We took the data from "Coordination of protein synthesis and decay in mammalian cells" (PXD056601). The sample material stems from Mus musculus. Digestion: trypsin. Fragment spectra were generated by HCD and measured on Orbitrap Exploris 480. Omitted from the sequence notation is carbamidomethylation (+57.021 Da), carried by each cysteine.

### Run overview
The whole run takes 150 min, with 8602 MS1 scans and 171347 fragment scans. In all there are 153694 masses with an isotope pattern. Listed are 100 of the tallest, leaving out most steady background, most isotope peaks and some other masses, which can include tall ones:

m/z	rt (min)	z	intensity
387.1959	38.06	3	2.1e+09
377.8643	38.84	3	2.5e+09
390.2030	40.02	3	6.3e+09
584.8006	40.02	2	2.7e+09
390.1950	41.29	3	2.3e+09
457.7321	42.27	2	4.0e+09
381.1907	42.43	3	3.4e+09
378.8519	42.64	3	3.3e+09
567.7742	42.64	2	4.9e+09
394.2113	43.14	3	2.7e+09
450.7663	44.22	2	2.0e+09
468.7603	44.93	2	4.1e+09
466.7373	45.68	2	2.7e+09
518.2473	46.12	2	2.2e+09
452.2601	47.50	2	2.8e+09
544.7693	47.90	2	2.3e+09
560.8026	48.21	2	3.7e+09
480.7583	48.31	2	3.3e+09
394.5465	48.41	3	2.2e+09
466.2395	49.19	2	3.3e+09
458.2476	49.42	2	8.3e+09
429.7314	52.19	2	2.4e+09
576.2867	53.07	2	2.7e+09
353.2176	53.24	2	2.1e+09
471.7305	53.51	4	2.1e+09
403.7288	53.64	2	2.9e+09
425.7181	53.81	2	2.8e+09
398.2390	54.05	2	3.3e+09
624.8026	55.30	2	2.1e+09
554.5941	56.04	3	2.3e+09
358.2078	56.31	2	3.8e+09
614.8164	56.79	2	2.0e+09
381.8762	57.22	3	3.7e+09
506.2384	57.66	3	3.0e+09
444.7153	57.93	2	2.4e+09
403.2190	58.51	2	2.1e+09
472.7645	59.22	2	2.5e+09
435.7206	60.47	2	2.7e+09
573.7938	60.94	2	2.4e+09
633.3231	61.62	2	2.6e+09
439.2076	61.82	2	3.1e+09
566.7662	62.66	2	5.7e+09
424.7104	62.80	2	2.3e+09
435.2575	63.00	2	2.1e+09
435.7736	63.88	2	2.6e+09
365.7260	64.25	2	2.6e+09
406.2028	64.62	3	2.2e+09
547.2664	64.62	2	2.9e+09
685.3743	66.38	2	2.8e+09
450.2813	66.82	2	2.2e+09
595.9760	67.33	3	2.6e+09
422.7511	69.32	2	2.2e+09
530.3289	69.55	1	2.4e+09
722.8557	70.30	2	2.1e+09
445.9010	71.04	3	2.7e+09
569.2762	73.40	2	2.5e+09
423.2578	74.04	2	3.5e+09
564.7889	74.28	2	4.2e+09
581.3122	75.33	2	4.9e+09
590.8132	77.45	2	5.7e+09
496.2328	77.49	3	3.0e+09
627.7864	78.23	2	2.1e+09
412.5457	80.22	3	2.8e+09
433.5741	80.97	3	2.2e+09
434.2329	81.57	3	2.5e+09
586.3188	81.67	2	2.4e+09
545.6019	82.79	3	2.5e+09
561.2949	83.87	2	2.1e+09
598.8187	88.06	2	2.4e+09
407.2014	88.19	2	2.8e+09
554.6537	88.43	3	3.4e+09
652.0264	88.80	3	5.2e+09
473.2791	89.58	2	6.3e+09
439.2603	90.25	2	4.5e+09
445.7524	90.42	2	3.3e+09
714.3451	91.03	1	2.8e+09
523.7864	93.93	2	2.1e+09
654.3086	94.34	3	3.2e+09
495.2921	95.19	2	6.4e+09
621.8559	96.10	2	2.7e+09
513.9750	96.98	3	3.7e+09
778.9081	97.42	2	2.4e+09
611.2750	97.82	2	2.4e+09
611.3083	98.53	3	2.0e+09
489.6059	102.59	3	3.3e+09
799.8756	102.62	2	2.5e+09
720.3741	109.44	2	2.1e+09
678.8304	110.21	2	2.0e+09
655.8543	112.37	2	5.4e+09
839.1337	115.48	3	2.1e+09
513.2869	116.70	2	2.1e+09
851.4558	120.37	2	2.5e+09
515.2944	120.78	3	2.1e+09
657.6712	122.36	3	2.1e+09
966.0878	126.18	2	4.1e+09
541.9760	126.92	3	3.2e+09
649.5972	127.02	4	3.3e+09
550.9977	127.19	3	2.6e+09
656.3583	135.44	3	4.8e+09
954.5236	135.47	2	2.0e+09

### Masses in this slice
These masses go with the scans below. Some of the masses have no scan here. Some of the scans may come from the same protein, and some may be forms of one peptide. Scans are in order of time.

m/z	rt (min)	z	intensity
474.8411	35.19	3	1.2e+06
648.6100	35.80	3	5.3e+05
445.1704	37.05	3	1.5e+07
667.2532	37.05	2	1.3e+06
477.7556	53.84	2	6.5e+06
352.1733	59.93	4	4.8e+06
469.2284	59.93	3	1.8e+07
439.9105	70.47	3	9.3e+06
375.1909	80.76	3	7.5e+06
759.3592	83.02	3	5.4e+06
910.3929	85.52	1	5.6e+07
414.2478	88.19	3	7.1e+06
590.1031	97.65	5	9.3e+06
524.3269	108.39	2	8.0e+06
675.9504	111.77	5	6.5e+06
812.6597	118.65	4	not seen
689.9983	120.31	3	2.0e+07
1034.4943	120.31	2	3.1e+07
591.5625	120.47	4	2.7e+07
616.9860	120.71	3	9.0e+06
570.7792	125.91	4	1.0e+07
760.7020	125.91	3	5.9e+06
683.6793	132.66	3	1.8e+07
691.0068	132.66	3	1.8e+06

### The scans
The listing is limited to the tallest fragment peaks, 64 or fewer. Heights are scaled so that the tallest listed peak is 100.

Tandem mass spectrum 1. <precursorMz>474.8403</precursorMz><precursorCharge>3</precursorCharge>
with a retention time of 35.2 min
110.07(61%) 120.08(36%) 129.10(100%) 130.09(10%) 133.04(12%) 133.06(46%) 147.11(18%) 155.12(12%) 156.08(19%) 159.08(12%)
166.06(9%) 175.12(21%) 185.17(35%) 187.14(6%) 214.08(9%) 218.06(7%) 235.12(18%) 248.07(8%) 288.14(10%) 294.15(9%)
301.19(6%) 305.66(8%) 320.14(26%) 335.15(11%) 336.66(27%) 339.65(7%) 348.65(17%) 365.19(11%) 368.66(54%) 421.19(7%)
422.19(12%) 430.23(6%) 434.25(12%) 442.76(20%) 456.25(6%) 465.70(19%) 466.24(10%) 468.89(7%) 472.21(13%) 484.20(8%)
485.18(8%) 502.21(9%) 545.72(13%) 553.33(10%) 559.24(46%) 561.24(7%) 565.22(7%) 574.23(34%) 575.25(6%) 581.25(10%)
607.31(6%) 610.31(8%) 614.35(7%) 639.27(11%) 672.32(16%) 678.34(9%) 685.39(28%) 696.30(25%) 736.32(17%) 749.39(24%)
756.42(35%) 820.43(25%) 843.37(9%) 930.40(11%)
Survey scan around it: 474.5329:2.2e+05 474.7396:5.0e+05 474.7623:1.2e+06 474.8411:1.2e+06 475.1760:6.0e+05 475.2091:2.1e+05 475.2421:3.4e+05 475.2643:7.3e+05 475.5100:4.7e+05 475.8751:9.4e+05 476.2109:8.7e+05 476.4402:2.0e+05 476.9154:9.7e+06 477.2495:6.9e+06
Fragment assignments: 175.12 = y1 +R, 335.15 = y2 +C, 472.21 = y3 +H, 559.24 = y4 +S, 696.30 = y5 +H, 348.65 = y5++, 843.37 = y6 +F, 422.19 = y6++, 930.40 = y7 +S, 465.70 = y7++, 545.72 = y8++ +C, 574.23 = y9++ +G, 339.65 = y5-H2O++, 565.22 = y9-H2O++, 248.07 = a2, 110.07 = imm(H), 120.08 = imm(F), 133.04 = imm(C(cam))
Peptide matches:
  DCGCSFHSHCR: 99%
From: Multiple epidermal growth factor-like domains protein 8 (Megf8, P60882)
Probably mixed in: KAAALEAM(ox)K/2 at m/z 474.76, with 147.11 = y1, 294.15 = y2, 365.19 = y3, 607.31 = y5, 749.39 = y7, 820.43 = y8

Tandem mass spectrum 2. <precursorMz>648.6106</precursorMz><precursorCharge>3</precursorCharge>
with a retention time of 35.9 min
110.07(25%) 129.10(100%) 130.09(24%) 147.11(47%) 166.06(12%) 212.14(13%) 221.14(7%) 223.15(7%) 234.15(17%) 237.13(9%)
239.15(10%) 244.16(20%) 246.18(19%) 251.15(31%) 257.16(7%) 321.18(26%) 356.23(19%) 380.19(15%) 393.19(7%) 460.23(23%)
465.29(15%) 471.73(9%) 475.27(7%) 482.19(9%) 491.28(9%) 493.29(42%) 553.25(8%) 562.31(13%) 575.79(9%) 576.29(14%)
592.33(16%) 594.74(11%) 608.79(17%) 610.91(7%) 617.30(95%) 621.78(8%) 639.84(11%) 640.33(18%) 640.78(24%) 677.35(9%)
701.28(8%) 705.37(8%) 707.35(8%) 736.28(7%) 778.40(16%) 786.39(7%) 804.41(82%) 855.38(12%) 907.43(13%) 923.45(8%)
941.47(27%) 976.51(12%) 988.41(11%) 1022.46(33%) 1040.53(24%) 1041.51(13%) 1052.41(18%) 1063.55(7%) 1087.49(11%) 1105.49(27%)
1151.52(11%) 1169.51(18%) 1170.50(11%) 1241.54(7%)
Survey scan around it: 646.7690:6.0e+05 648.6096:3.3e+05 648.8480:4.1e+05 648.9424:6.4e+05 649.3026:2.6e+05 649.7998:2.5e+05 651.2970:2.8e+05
Fragment assignments: 460.23 = y6, 855.38 = y11, 1241.54 = y17, 701.28 = y18++ +C, 610.91 = y21+++ +HEY, 251.15 = b2 +LH, 380.19 = b3 +E, 1022.46 = y14-H2O, 223.15 = a2, 110.07 = imm(H)
Peptide matches:
  LHEYCGGSGGAGGSGHGGGGGR: 90%
From: Multiple epidermal growth factor-like domains protein 8 (Megf8, P60882)
Probably mixed in: KM(ox)DETDASSAVK/2 at m/z 649.30, with 147.11 = y1, 246.18 = y2, 491.28 = y5, 562.31 = y6, 677.35 = y7, 736.28 = b6, 907.43 = y9, 1052.41 = b10

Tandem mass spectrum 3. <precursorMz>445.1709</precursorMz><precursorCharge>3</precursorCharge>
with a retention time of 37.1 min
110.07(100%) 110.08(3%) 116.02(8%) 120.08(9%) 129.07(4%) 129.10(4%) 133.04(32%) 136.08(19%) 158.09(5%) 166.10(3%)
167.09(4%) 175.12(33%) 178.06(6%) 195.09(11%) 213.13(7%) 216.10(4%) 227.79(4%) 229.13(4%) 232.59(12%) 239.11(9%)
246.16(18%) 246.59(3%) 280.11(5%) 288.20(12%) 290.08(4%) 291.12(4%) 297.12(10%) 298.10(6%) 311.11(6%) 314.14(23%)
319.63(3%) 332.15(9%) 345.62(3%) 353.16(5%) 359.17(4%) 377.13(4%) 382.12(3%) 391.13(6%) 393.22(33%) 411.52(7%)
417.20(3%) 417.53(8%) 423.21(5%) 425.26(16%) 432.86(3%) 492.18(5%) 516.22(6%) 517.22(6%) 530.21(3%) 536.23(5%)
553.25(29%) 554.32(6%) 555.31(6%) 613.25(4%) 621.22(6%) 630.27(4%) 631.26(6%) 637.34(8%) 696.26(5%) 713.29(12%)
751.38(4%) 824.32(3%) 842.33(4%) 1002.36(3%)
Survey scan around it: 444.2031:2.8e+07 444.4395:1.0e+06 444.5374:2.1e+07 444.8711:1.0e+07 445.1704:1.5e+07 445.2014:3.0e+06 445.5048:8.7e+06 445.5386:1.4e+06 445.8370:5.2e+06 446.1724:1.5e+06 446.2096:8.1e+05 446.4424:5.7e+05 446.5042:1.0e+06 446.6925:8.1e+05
Fragment assignments: 175.12 = y1 +R, 246.16 = y2 +A, 393.22 = y3 +F, 553.25 = y4 +C, 713.29 = y5 +C, 842.33 = y6 +E, 1002.36 = y7 +C, 195.09 = b2 +GH, 332.15 = b3 +H, 492.18 = b4 +C, 246.59 = b4++, 621.22 = b5 +E, 311.11 = b5++, 391.13 = b6++ +C, 158.09 = y1-NH3, 229.13 = y2-NH3, 536.23 = y4-NH3, 696.26 = y5-NH3, 824.32 = y6-H2O, 314.14 = b3-H2O, 382.12 = b6-H2O++, 167.09 = a2, 290.08 = int. CE, 298.10 = int. HC, 110.07 = imm(H), 120.08 = imm(F), 133.04 = imm(C(cam))
Peptide matches:
  GHHCECCFAR: 99%
From: N-lysine methyltransferase SMYD2 (Smyd2, Q8R5A0)

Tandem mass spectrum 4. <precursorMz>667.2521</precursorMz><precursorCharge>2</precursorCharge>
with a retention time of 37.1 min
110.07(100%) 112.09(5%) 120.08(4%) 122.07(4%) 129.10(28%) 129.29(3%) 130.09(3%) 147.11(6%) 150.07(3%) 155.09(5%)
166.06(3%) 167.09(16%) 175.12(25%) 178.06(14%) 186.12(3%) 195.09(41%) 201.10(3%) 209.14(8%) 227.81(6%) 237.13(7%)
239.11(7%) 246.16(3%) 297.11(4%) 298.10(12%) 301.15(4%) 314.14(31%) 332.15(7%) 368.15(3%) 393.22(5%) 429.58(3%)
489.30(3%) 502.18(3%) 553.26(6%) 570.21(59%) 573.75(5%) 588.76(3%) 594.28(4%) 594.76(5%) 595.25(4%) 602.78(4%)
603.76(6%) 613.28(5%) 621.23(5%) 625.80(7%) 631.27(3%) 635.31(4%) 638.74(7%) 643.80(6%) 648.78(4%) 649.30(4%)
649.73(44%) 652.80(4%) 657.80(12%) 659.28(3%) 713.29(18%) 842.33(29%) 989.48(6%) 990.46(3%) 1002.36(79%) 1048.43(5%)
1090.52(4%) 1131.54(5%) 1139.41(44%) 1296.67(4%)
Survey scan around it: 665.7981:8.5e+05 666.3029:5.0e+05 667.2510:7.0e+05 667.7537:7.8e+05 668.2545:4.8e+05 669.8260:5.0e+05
Same neutral mass as scan 3, at another charge and at about the same time. Shared peaks include scan 3's b3, b5, y1, y2, y3, y5, y6 and y7.
Fragment assignments: 175.12 = y1 +R, 246.16 = y2 +A, 393.22 = y3 +F, 713.29 = y5 +CC, 842.33 = y6 +E, 1002.36 = y7 +C, 1139.41 = y8 +H, 570.21 = y8++, 638.74 = y9++ +H, 195.09 = b2 +GH, 332.15 = b3 +H, 621.23 = b5 +CE, 314.14 = b3-H2O, 167.09 = a2, 298.10 = int. HC, 110.07 = imm(H), 112.09 = imm(R-NH3), 120.08 = imm(F)
Peptide matches:
  GHHCECCFAR: 99%
From: N-lysine methyltransferase SMYD2 (Smyd2, Q8R5A0)

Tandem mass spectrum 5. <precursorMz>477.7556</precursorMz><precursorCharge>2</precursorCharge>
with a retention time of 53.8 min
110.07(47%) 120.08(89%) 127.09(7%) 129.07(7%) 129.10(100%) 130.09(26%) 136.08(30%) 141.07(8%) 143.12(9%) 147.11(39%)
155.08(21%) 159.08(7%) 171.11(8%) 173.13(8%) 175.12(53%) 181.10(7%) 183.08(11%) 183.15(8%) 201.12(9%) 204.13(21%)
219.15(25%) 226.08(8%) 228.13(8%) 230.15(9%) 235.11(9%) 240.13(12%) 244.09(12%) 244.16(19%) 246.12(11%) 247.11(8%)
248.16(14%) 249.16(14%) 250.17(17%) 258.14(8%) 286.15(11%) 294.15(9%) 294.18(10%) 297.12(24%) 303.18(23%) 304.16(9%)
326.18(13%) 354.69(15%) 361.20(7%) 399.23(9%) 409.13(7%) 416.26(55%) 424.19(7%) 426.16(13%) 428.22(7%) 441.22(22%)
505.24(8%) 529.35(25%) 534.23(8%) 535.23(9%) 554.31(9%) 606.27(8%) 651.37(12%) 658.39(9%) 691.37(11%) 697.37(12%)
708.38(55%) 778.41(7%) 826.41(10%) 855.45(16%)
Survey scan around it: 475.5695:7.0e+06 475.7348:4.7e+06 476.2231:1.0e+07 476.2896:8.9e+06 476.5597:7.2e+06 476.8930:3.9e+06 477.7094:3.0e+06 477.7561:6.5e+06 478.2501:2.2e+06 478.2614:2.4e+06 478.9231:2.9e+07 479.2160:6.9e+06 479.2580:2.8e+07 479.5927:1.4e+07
Fragment assignments: -
Peptide matches: unassigned

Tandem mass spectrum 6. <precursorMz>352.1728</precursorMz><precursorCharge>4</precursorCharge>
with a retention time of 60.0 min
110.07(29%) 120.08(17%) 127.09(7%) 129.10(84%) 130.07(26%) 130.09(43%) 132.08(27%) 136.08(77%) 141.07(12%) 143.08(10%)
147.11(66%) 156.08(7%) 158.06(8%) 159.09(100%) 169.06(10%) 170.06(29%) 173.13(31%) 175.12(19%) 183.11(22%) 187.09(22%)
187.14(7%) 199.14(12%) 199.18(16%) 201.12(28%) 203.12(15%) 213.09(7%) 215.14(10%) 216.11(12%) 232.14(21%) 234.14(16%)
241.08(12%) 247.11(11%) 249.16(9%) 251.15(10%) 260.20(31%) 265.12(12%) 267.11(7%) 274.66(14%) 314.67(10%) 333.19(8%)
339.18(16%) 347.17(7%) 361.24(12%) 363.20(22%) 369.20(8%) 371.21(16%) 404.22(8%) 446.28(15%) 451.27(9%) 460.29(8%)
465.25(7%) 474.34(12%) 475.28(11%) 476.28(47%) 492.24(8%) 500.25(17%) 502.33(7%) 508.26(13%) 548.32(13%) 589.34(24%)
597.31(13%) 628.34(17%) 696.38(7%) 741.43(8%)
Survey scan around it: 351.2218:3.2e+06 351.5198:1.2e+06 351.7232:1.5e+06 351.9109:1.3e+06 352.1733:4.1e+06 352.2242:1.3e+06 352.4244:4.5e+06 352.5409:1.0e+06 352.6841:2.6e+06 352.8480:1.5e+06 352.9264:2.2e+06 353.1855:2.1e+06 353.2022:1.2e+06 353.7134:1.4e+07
Fragment assignments: 147.11 = y1 +K, 234.14 = y2 +S, 500.25 = y4 +EH, 628.34 = y5 +K, 314.67 = y5++, 741.43 = y6 +L, 129.10 = y1-H2O, 130.09 = y1-NH3, 508.26 = y8-H2O++, 169.06 = b2-H2O, 110.07 = imm(H), 136.08 = imm(Y), 159.09 = imm(W)
Peptide matches:
  EGWEYLKEHSK: 99%
From: MICOS complex subunit MIC13 (Micos13, Q8R404)

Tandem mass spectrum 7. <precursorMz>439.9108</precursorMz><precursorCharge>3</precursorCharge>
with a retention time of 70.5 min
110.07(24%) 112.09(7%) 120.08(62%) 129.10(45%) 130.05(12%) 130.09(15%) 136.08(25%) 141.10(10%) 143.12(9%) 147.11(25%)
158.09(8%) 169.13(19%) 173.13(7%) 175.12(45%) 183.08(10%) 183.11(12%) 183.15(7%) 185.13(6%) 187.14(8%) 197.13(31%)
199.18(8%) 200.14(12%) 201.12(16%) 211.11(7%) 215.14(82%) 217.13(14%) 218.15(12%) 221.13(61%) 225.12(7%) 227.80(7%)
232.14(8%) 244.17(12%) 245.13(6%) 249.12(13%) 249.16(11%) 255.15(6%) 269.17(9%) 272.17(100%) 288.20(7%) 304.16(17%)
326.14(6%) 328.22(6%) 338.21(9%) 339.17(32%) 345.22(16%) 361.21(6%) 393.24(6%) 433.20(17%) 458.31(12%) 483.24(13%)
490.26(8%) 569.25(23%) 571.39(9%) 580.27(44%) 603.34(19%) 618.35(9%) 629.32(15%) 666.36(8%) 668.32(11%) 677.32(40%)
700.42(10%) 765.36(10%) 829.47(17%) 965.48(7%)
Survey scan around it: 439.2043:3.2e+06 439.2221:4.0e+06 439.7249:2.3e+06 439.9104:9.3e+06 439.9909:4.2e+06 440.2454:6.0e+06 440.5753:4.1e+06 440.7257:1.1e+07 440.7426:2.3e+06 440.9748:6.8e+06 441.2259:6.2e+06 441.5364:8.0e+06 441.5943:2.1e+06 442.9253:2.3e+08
Fragment assignments: 175.12 = y1 +R, 232.14 = y2 +G, 345.22 = y3 +L, 571.39 = y5 +LL, 829.47 = y7 +EE, 201.12 = b2 +IS, 245.13 = b4++ +CK, 158.09 = y1-NH3, 183.11 = b2-H2O, 173.13 = a2, 112.09 = imm(R-NH3)
Peptide matches:
  ISCKEELLLGR: 90%
From: Protein BTG1 (Btg1, P62325)

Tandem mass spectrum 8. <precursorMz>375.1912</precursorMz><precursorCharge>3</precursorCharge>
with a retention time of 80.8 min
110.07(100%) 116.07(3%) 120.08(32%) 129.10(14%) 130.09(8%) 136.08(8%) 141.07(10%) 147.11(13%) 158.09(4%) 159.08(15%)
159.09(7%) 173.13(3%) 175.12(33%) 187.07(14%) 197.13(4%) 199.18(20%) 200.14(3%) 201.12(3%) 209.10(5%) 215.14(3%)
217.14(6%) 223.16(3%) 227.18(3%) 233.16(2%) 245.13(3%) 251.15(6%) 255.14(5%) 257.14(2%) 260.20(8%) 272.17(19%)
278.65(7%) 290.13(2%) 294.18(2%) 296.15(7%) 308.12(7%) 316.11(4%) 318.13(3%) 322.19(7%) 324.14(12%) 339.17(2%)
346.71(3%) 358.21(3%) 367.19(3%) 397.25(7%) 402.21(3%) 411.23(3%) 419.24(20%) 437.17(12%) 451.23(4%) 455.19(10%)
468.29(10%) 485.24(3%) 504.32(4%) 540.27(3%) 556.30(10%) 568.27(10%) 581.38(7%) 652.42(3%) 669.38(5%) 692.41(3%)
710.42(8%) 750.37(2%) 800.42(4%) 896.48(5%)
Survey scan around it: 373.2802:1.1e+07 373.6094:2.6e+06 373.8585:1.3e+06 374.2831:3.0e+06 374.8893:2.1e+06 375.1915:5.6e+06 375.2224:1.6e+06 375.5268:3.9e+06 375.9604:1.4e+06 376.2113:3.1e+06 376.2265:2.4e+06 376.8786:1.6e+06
Fragment assignments: 175.12 = y1 +R, 272.17 = y2 +P, 419.24 = y3 +F, 556.30 = y4 +H, 278.65 = y4++, 669.38 = y5 +L, 800.42 = y6 +M, 324.14 = b2 +HW, 455.19 = b3 +M, 568.27 = b4 +L, 158.09 = y1-NH3, 255.14 = y2-NH3, 402.21 = y3-NH3, 485.24 = y7-NH3++, 437.17 = b3-H2O, 296.15 = a2, 540.27 = a4, 217.14 = int. ML-CO, 223.16 = int. LH-CO, 245.13 = int. ML, 251.15 = int. LH, 290.13 = int. WM-CO, 318.13 = int. WM, 110.07 = imm(H), 120.08 = imm(F), 159.09 = imm(W)
Peptide matches:
  HWMLHFPR: 99%
From: Transmembrane protein 168 (Tmem168, Q91VX9)

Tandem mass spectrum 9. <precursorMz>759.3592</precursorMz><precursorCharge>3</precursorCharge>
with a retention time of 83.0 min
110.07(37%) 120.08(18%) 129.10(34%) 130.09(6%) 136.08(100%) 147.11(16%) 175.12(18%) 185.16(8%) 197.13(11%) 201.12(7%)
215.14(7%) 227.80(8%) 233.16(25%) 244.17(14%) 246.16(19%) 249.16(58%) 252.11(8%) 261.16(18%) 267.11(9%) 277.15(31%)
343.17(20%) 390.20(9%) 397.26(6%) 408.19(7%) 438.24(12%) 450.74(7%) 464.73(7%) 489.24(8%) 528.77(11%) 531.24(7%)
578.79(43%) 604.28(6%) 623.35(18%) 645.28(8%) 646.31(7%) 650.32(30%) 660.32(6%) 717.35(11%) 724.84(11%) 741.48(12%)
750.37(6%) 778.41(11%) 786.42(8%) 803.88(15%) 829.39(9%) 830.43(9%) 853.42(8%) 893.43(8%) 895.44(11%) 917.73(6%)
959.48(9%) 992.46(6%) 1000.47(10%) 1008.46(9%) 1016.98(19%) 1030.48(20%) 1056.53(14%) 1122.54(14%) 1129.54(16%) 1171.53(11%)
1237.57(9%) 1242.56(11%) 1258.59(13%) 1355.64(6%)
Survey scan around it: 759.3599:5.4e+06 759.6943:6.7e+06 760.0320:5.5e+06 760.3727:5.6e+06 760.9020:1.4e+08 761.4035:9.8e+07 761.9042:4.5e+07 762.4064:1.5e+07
Fragment assignments: 147.11 = y1 +K, 438.24 = y3 +YQ, 650.32 = y5 +PD, 778.41 = y6 +K, 893.43 = y7 +D, 1008.46 = y8 +D, 1171.53 = y9 +Y, 1242.56 = y10 +A, 1355.64 = y11 +L, 803.88 = y13++ +HN, 853.42 = y14++ +V, 1000.47 = y16++ +MY, 277.15 = b2 +YL, 408.19 = b3 +M, 129.10 = y1-H2O, 130.09 = y1-NH3, 992.46 = b16-H2O++, 249.16 = a2, 252.11 = int. HN, 531.24 = int. MYVH, 110.07 = imm(H), 136.08 = imm(Y)
Peptide matches:
  YLMYVHNLAYDDKPDYQK: 99%
From: Serine/threonine-protein kinase VRK2 (Vrk2, Q8BN21)
Probably mixed in: FLEVDEYPEHIK/2 at m/z 759.88, with 261.16 = b2, 390.20 = b3, 397.26 = y3, 623.35 = y5, 786.42 = y6, 1030.48 = y8, 1258.59 = y10

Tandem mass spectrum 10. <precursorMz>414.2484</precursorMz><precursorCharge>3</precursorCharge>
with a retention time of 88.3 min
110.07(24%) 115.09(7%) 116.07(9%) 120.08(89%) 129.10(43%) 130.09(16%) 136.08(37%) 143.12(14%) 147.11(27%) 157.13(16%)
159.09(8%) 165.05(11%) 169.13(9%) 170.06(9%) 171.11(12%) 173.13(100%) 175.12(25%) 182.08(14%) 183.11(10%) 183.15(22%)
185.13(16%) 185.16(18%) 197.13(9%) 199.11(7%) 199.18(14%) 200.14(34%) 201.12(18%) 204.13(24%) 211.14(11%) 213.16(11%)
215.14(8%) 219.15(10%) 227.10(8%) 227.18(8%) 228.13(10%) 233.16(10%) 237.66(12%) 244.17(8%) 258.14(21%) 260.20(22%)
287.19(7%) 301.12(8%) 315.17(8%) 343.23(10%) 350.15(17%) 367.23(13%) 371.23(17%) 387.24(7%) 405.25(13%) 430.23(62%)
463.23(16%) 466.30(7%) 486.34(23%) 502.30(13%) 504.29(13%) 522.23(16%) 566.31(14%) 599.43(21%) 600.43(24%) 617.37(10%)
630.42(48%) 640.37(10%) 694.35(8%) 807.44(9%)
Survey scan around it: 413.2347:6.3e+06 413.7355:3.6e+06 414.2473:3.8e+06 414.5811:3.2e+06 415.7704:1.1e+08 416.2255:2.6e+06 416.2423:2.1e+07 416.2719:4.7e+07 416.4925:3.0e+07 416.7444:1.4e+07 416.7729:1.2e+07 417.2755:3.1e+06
Fragment assignments: 147.11 = y1 +K, 204.13 = y2 +G, 430.23 = y4 +PE, 640.37 = y6 +PL, 405.25 = b3 +YKL, 502.30 = b4 +P, 129.10 = y1-H2O, 130.09 = y1-NH3, 315.17 = y3-H2O, 387.24 = b3-H2O, 136.08 = imm(Y)
Peptide matches:
  YKLPVPLPEGK: 99%
From: Serine/threonine-protein kinase VRK2 (Vrk2, Q8BN21)

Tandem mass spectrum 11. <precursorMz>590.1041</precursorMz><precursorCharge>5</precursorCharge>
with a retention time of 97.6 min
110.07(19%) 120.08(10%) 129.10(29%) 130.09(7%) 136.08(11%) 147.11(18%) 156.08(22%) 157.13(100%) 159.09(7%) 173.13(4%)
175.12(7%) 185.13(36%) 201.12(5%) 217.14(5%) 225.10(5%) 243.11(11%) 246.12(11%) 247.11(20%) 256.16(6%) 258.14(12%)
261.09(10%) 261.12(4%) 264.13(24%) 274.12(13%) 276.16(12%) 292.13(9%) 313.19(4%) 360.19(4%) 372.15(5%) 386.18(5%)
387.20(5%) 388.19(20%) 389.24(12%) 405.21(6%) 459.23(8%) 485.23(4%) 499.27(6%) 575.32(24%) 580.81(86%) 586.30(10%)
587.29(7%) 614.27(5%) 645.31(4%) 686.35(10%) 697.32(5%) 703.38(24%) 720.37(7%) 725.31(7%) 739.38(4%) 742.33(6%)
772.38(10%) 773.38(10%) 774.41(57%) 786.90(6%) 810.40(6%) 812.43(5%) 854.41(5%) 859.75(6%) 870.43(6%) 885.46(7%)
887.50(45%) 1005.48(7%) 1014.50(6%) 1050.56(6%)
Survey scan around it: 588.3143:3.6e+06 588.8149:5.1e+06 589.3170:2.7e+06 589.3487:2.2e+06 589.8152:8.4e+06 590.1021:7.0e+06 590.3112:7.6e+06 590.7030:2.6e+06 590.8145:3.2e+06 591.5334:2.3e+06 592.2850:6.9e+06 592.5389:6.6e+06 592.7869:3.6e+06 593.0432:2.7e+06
Fragment assignments: 156.08 = y1 +H, 243.11 = y2 +S, 372.15 = y3 +E, 485.23 = y4 +I, 614.27 = y5 +E, 742.33 = y6 +Q, 870.43 = y7 +K, 786.90 = y13++, 859.75 = y22+++, 185.13 = b2 +AI, 256.16 = b3 +A, 225.10 = y2-H2O, 725.31 = y6-NH3, 157.13 = a2, 586.30 = prec-H2O^5, 110.07 = imm(H), 136.08 = imm(Y)
Peptide matches:
  AIAIMEVAHGKDHPYISEIKQEIESH at M+1: 90%
From: N-lysine methyltransferase SMYD2 (Smyd2, Q8R5A0)

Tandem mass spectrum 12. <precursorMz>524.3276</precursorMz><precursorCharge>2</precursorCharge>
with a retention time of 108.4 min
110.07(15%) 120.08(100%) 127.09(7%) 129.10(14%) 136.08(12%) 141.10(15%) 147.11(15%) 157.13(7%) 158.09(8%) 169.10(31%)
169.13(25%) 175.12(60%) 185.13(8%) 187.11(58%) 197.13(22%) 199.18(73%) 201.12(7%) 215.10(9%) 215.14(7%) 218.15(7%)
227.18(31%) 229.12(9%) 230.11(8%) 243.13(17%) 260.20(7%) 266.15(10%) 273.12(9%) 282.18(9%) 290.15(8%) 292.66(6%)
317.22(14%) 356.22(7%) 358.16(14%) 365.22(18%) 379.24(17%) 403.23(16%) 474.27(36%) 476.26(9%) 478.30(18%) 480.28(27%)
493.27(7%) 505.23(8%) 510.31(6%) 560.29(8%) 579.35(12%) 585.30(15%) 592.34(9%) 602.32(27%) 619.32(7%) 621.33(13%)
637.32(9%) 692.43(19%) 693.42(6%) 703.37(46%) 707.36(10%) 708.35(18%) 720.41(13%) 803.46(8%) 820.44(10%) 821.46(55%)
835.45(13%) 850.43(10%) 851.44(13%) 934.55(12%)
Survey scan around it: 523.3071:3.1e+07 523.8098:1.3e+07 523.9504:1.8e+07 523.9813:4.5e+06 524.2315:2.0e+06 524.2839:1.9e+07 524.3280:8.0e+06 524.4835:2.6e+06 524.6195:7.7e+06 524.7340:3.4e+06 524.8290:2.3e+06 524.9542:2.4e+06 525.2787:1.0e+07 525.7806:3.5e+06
Fragment assignments: 147.11 = y1 +K, 260.20 = y2 +I, 317.22 = y3 +G, 480.28 = y4 +Y, 579.35 = y5 +V, 692.43 = y6 +L, 821.46 = y7 +E, 934.55 = y8 +L, 227.18 = b2 +LL, 356.22 = b3 +E, 129.10 = y1-H2O, 803.46 = y7-H2O, 199.18 = a2, 136.08 = imm(Y)
Peptide matches:
  LLELVYGIK: 99%
From: Immunity-related GTPase family M protein 1 (Irgm1, Q60766)
Probably mixed in: VPPAINQFTQALDR/3 at m/z 523.95, with 175.12 = y1, 197.13 = b2, 290.15 = y2, 403.23 = y3, 474.27 = y4, 478.30 = b5, 592.34 = b6, 602.32 = y5, 703.37 = y6, 850.43 = y7

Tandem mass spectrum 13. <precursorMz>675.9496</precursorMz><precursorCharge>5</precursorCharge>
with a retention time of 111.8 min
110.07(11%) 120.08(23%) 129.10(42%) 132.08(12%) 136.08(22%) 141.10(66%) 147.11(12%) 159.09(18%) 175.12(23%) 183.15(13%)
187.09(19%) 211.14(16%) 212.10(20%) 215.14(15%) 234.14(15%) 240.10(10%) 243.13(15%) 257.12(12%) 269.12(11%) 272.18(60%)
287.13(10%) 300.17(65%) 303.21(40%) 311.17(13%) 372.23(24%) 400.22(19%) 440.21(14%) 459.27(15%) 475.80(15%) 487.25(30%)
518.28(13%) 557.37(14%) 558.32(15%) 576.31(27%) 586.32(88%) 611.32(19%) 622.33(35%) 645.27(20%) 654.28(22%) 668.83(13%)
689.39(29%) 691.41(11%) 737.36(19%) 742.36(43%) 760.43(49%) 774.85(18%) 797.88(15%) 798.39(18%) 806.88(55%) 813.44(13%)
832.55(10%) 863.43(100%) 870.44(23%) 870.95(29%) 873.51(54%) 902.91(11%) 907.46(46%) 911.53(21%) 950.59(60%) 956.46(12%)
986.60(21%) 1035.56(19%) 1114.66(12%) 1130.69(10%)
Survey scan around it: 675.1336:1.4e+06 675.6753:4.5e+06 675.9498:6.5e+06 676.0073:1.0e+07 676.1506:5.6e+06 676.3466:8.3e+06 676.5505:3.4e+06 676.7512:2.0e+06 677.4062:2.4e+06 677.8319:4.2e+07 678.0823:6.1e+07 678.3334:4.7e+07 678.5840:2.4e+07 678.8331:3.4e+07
Fragment assignments: 175.12 = y1 +R, 303.21 = y2 +K, 576.31 = y5 +SAD, 689.39 = y6 +L, 760.43 = y7 +A, 873.51 = y8 +L, 986.60 = y9 +I, 1114.66 = y10 +Q, 372.23 = y10+++, 487.25 = b5, 586.32 = b6 +V, 558.32 = a6, 110.07 = imm(H), 159.09 = imm(W)
Peptide matches:
  KSEAAVPPWVESHDEETIQQQILALSADKR: 90%
From: Synapse-associated protein 1 (Syap1, Q9D5V6)
Probably mixed in: LWIEFDGEKGLDYGGVAR/3 at m/z 675.68, with 300.17 = b2, 459.27 = y5, 622.33 = y6, 737.36 = y7, 907.46 = y9, 1035.56 = y10

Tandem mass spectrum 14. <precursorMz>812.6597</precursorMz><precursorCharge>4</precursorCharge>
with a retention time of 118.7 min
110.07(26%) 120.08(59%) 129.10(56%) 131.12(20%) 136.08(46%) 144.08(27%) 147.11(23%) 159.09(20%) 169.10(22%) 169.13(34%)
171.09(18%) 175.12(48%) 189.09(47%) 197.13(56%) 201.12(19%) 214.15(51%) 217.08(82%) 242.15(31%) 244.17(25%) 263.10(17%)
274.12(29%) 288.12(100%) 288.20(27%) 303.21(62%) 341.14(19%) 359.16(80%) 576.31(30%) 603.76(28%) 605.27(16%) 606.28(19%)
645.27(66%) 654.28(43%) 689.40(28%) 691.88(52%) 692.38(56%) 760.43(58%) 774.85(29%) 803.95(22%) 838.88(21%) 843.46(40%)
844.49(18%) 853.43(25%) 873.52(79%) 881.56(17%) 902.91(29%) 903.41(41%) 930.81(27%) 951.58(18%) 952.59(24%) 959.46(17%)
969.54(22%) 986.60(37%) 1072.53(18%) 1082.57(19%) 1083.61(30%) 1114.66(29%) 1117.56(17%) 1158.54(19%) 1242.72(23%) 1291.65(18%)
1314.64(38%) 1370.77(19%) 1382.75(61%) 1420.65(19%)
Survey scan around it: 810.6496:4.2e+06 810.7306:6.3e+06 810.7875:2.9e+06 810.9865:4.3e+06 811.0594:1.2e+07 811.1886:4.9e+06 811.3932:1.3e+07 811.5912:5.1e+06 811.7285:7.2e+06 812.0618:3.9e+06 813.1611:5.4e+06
Against scan 13, the neutral mass is about 128.10 Da lighter. Shared peaks include scan 13's y1, y2, y5, y6, y7, y8, y9 and y10. Shifted by that mass: that scan's b5 to 359.16 (b4 here).
Fragment assignments: 175.12 = y1 +R, 303.21 = y2 +K, 576.31 = y5 +SAD, 689.40 = y6 +L, 760.43 = y7 +A, 873.52 = y8 +L, 986.60 = y9 +I, 1114.66 = y10 +Q, 1242.72 = y11 +Q, 1370.77 = y12 +Q, 930.81 = y24+++, 217.08 = b2 +SE, 288.12 = b3 +A, 359.16 = b4 +A, 341.14 = b4-H2O, 189.09 = a2, 242.15 = int. AAV, 110.07 = imm(H), 159.09 = imm(W)
Peptide matches:
  SEAAVPPWVESHDEETIQQQILALSADKR: 99%
From: Synapse-associated protein 1 (Syap1, Q9D5V6)

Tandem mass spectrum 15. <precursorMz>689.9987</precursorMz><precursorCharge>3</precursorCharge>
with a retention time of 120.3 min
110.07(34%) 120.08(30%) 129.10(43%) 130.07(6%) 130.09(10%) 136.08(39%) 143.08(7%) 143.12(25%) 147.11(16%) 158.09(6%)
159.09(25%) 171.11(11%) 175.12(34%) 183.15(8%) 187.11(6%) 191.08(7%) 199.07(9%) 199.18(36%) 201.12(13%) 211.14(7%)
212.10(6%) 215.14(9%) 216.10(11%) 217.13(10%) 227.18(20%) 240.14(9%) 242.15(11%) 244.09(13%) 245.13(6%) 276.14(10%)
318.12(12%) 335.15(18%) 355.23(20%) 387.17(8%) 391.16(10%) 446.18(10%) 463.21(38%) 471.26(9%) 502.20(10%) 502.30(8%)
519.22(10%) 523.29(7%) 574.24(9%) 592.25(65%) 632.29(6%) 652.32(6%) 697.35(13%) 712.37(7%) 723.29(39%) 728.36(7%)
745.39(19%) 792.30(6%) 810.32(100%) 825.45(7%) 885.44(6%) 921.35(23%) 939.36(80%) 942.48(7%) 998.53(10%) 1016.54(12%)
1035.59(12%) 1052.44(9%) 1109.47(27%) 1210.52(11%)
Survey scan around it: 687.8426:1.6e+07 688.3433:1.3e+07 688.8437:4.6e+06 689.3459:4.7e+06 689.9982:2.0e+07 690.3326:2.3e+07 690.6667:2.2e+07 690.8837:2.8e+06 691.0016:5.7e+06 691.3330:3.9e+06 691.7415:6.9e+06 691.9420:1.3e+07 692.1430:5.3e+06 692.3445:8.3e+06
Fragment assignments: 175.12 = y1 +R, 335.15 = y2 +C, 463.21 = y3 +Q, 592.25 = y4 +E, 723.29 = y5 +M, 810.32 = y6 +S, 939.36 = y7 +E, 1052.44 = y8 +I, 1109.47 = y9 +G, 1210.52 = y10 +T, 227.18 = b2 +LL, 355.23 = b3 +Q, 502.30 = b4 +F, 745.39 = b6 +QD, 1016.54 = b9 +LTG, 158.09 = y1-NH3, 318.12 = y2-NH3, 446.18 = y3-NH3, 574.24 = y4-H2O, 921.35 = y7-H2O, 728.36 = b6-NH3, 998.53 = b9-H2O, 199.18 = a2, 143.12 = int. GI-CO, 171.11 = int. GI, 215.14 = int. LT, 216.10 = int. QD-CO, 242.15 = int. LQ, 244.09 = int. QD, 276.14 = int. QF, 391.16 = int. FQD, 519.22 = int. QFQD, 120.08 = imm(F)
Peptide matches:
  LLQFQDLTGIESMEQCR: 99%
From: FAS-associated factor 2 (Faf2, Q3TDN2)

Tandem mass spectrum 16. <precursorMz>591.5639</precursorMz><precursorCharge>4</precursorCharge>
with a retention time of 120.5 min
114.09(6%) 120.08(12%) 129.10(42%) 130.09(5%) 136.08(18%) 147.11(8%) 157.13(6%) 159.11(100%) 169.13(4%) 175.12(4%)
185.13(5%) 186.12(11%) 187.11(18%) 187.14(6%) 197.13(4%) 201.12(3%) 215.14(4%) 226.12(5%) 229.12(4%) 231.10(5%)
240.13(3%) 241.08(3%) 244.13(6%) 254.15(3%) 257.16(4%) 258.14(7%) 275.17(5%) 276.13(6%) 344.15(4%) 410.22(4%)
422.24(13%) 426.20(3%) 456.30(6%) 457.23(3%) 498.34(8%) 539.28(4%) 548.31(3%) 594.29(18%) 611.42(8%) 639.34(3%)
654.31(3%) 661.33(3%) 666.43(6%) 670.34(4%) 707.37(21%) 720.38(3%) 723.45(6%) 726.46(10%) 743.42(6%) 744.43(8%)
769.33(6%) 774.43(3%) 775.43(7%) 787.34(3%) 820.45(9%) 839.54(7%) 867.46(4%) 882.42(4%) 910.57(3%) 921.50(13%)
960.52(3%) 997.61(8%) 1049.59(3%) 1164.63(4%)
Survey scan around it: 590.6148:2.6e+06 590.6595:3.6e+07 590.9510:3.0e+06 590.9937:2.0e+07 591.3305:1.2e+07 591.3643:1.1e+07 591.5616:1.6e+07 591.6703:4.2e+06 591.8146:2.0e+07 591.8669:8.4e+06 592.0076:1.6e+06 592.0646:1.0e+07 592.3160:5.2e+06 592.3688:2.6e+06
Fragment assignments: 147.11 = y1 +K, 275.17 = y2 +Q, 422.24 = y3 +F, 594.29 = y5 +GD, 707.37 = y6 +L, 820.45 = y7 +I, 921.50 = y8 +T, 1049.59 = y9 +K, 1164.63 = y10 +D, 867.46 = y15++, 187.11 = b2 +SV, 129.10 = y1-H2O, 130.09 = y1-NH3, 257.16 = y2-H2O, 258.14 = y2-NH3, 159.11 = a2, 186.12 = int. GK, 187.14 = int. TI-CO, 197.13 = int. TI-H2O, 201.12 = int. VE-CO, 215.14 = int. TI, 229.12 = int. VE, 244.13 = int. DK, 276.13 = int. FQ, 344.15 = int. IDD, 457.23 = int. IDDI, 120.08 = imm(F)
Peptide matches:
  SVEEGKIDDILDKTILGDFQK: 99%
From: Synapse-associated protein 1 (Syap1, Q9D5V6)
Probably mixed in: LASALDLPLLR/2 at m/z 591.37, with 175.12 = y1, 185.13 = b2, 498.34 = y4, 611.42 = y5, 839.54 = y7, 910.57 = y8, 997.61 = y9

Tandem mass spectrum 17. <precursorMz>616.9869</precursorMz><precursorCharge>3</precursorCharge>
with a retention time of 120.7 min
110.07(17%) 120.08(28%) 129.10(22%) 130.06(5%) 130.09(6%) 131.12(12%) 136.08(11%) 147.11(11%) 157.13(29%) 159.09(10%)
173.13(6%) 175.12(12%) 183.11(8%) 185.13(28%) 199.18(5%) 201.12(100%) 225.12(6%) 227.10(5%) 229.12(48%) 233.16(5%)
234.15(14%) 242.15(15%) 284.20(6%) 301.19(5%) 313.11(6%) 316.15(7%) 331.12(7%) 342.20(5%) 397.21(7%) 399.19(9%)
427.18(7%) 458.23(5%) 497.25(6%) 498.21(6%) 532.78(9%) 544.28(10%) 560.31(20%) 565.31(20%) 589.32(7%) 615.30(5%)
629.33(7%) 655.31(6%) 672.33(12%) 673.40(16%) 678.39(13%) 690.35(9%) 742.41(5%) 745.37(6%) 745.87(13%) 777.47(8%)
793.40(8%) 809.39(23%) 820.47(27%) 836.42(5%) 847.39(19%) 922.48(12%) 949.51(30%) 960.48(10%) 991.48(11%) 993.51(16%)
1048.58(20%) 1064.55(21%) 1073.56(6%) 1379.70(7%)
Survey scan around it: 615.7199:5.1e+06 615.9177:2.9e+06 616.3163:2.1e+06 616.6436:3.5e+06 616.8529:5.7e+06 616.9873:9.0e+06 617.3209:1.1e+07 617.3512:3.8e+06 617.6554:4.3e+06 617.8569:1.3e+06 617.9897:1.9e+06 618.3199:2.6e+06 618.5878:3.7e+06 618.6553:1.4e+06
Fragment assignments: 147.11 = y1 +K, 234.15 = y2 +S, 397.21 = y3 +Y, 544.28 = y4 +F, 672.33 = y5 +Q, 809.39 = y6 +H, 922.48 = y7 +L, 993.51 = y8 +A, 1064.55 = y9 +A, 532.78 = y9++, 1379.70 = y12 +SDI, 690.35 = y12++, 229.12 = b2 +DL, 342.20 = b3 +I, 589.32 = b11++, 129.10 = y1-H2O, 130.09 = y1-NH3, 655.31 = y5-NH3, 745.37 = y13-H2O++, 745.87 = y13-NH3++, 201.12 = a2, 242.15 = int. IQ, 313.11 = int. QSD-H2O, 316.15 = int. SDI, 331.12 = int. QSD, 110.07 = imm(H), 120.08 = imm(F), 136.08 = imm(Y)
Peptide matches:
  DLIQSDIAALHQFYSK: 99%
From: N-lysine methyltransferase SMYD2 (Smyd2, Q8R5A0)
Probably mixed in: AIVEFLSNLAR/2 at m/z 616.85, with 175.12 = y1, 185.13 = b2, 284.20 = b3, 560.31 = y5, 820.47 = y7, 949.51 = y8, 1048.58 = y9

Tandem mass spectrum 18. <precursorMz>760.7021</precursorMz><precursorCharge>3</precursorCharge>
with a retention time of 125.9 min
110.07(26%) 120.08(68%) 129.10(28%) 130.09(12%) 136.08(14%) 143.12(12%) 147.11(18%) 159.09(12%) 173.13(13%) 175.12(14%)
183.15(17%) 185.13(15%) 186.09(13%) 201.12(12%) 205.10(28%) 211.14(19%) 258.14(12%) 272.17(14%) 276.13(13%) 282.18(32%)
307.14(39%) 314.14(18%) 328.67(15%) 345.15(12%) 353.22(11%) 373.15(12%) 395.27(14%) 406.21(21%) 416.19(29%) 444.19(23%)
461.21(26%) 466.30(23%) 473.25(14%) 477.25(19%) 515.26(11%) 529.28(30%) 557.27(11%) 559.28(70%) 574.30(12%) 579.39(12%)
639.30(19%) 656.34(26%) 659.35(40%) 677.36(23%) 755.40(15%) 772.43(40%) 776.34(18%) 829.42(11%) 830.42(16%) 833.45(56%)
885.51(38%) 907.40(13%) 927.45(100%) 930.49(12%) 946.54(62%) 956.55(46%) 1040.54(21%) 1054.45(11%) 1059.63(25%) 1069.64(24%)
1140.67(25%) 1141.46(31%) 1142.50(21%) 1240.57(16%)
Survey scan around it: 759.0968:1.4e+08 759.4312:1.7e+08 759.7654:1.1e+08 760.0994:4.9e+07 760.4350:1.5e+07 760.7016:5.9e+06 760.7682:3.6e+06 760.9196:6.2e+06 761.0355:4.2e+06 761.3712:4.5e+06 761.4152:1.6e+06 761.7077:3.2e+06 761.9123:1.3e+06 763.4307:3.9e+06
Fragment assignments: 147.11 = y1 +K, 639.30 = y5, 907.40 = y7 +MH, 1240.57 = y10 +VSF, 559.28 = b5, 656.34 = b6 +P, 328.67 = b6++, 755.40 = b7 +V, 927.45 = b9 +GD, 1040.54 = b10 +I, 129.10 = y1-H2O, 130.09 = y1-NH3, 258.14 = y2-H2O, 110.07 = imm(H), 120.08 = imm(F)
Peptide matches:
  SRVTDPVGDIVSFMHSFEEK: 99%
From: FAS-associated factor 2 (Faf2, Q3TDN2)
Probably mixed in: FGANAILGVSLAVCK/2 at m/z 760.42, with 205.10 = b2, 276.13 = b3, 307.14 = y2, 406.21 = y3, 461.21 = b5, 477.25 = y4, 574.30 = b6, 677.36 = y6, 833.45 = y8, 946.54 = y9, 1059.63 = y10

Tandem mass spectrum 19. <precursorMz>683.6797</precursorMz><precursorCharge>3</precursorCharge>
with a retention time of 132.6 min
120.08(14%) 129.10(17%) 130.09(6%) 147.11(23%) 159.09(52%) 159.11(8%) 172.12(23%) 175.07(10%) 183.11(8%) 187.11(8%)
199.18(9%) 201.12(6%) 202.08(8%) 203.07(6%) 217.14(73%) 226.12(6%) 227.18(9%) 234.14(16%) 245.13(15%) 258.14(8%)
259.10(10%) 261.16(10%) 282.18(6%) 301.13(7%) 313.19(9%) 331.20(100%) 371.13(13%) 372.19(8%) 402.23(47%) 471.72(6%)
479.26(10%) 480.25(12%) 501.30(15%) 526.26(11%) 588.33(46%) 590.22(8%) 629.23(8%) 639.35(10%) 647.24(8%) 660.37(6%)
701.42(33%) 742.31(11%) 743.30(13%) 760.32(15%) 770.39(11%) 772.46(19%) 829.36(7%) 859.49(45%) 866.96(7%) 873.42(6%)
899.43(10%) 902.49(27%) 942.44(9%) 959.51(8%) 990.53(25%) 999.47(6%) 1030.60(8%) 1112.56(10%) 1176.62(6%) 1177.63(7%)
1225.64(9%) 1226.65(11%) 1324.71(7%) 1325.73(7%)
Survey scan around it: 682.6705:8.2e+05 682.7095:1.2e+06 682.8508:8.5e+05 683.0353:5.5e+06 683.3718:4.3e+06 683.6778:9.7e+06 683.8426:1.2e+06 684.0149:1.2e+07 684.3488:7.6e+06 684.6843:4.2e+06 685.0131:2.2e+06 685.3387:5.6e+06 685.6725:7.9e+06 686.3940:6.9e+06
Fragment assignments: 147.11 = y1 +K, 234.14 = y2 +S, 331.20 = y3 +P, 402.23 = y4 +A, 501.30 = y5 +V, 588.33 = y6 +S, 701.42 = y7 +L, 772.46 = y8 +A, 859.49 = y9 +S, 990.53 = y10 +M, 1176.62 = y12 +SV, 203.07 = b2 +DS, 590.22 = b5 +WNS, 647.24 = b6 +G, 760.32 = b7 +I, 129.10 = y1-H2O, 130.09 = y1-NH3, 313.19 = y3-H2O, 371.13 = b3-H2O, 629.23 = b6-H2O, 742.31 = b7-H2O, 743.30 = b7-NH3, 175.07 = a2, 159.11 = int. SV-CO, 183.11 = int. IS-H2O, 187.11 = int. SV, 199.18 = int. II-CO, 201.12 = int. IS, 202.08 = int. NS, 227.18 = int. II, 258.14 = int. SGI, 301.13 = int. WN, 372.19 = int. NSGI, 159.09 = imm(W), 1177.63 = y12 iso1
Peptide matches:
  DSWNSGIISVMSALSVAPSK: 99%
From: MICOS complex subunit MIC13 (Micos13, Q8R404)

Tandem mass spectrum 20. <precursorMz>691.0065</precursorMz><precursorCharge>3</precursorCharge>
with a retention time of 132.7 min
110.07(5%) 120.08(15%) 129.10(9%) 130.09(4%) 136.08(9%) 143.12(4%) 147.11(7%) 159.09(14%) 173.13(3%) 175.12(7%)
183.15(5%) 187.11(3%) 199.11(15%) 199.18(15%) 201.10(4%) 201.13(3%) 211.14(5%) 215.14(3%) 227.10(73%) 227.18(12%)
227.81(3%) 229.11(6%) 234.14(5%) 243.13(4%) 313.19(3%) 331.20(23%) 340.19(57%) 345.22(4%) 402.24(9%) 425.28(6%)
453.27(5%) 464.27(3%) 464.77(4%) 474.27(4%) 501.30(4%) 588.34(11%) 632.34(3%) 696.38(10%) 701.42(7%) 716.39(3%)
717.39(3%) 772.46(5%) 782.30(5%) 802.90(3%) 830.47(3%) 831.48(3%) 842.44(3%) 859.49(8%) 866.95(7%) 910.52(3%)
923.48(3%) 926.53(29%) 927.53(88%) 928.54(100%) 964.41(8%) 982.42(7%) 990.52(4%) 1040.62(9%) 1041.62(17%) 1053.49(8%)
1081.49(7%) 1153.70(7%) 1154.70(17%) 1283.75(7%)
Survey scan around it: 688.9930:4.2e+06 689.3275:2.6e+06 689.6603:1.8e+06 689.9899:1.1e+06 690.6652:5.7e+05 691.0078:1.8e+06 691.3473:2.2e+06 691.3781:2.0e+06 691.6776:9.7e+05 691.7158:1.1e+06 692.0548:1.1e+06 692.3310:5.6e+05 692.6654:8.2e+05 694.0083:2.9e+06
Relative to scan 19, this peptide measures about 21.98 Da heavier. Recurring here: scan 19's y3, y4, y5, y6, y7, y8, y9 and y10. Moved by the same mass: scan 19's b7 to 782.30.
Fragment assignments: 147.11 = y1 +K, 234.14 = y2 +S, 331.20 = y3 +P, 402.24 = y4 +A, 501.30 = y5 +V, 588.34 = y6 +S, 701.42 = y7 +L, 772.46 = y8 +A, 859.49 = y9 +S, 990.52 = y10 +M, 782.30 = b7, 982.42 = b9 +IS, 1081.49 = b10 +V, 129.10 = y1-H2O, 130.09 = y1-NH3, 313.19 = y3-H2O, 964.41 = b9-H2O, 1053.49 = a10, 159.09 = imm(W)
Peptide matches:
  DSWNSGIISVMSALSVAPSK, carrying a sodium ion in place of a proton (+21.982 Da) at an undetermined site: 90%
From: MICOS complex subunit MIC13 (Micos13, Q8R404)

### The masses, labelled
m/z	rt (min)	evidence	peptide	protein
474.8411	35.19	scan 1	DCGCSFHSHCR	Megf8
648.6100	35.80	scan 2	LHEYCGGSGGAGGSGHGGGGGR	Megf8
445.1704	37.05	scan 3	GHHCECCFAR	Smyd2
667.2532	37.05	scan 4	GHHCECCFAR	Smyd2
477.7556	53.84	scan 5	no label	-
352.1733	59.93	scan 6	EGWEYLKEHSK	Micos13
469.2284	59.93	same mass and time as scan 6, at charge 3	EGWEYLKEHSK	Micos13
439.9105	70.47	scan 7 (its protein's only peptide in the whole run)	ISCKEELLLGR	Btg1 (rests on one peptide)
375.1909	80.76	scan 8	HWMLHFPR	Tmem168
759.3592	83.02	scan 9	YLMYVHNLAYDDKPDYQK	Vrk2
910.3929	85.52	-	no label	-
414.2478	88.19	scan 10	YKLPVPLPEGK	Vrk2
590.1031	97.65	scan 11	AIAIMEVAHGKDHPYISEIKQEIESH at M+1	Smyd2
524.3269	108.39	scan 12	LLELVYGIK	Irgm1
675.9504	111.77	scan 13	KSEAAVPPWVESHDEETIQQQILALSADKR	Syap1
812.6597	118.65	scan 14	SEAAVPPWVESHDEETIQQQILALSADKR	Syap1
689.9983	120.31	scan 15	LLQFQDLTGIESMEQCR	Faf2
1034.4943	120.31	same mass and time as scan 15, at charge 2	LLQFQDLTGIESMEQCR	Faf2
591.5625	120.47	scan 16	SVEEGKIDDILDKTILGDFQK	Syap1
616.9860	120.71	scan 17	DLIQSDIAALHQFYSK	Smyd2
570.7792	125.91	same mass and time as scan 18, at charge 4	SRVTDPVGDIVSFMHSFEEK	Faf2
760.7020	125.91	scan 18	SRVTDPVGDIVSFMHSFEEK	Faf2
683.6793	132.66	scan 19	DSWNSGIISVMSALSVAPSK	Micos13
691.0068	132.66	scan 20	DSWNSGIISVMSALSVAPSK and a sodium ion in place of a proton (+21.982 Da), position not fixed by the fragments	Micos13

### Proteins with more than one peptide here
- Scans 1 and 2: 2 peptides of Multiple epidermal growth factor-like domains protein 8 (Megf8, P60882). These scans cover residues 1162-1172 and 2754-2775 of its 2789 residues.
- Scans 3, 4, 11 and 17: 3 peptides of N-lysine methyltransferase SMYD2 (Smyd2, Q8R5A0). These scans cover residues 49-58, 147-162 and 408-433 of its 433 residues.
- Scans 6, 19 and 20: 2 peptides of MICOS complex subunit MIC13 (Micos13, Q8R404). These scans cover residues 83-102 and 109-119 of its 119 residues.
- Scans 9 and 10: 2 peptides of Serine/threonine-protein kinase VRK2 (Vrk2, Q8BN21). These scans cover residues 9-19 and 291-308 of its 503 residues.
- Scans 13, 14 and 16: 3 peptides of Synapse-associated protein 1 (Syap1, Q9D5V6). These scans cover residues 100-120 and 133-162 of its 365 residues.
- Scans 15 and 18: 2 peptides of FAS-associated factor 2 (Faf2, Q3TDN2). These scans cover residues 17-33 and 127-146 of its 445 residues.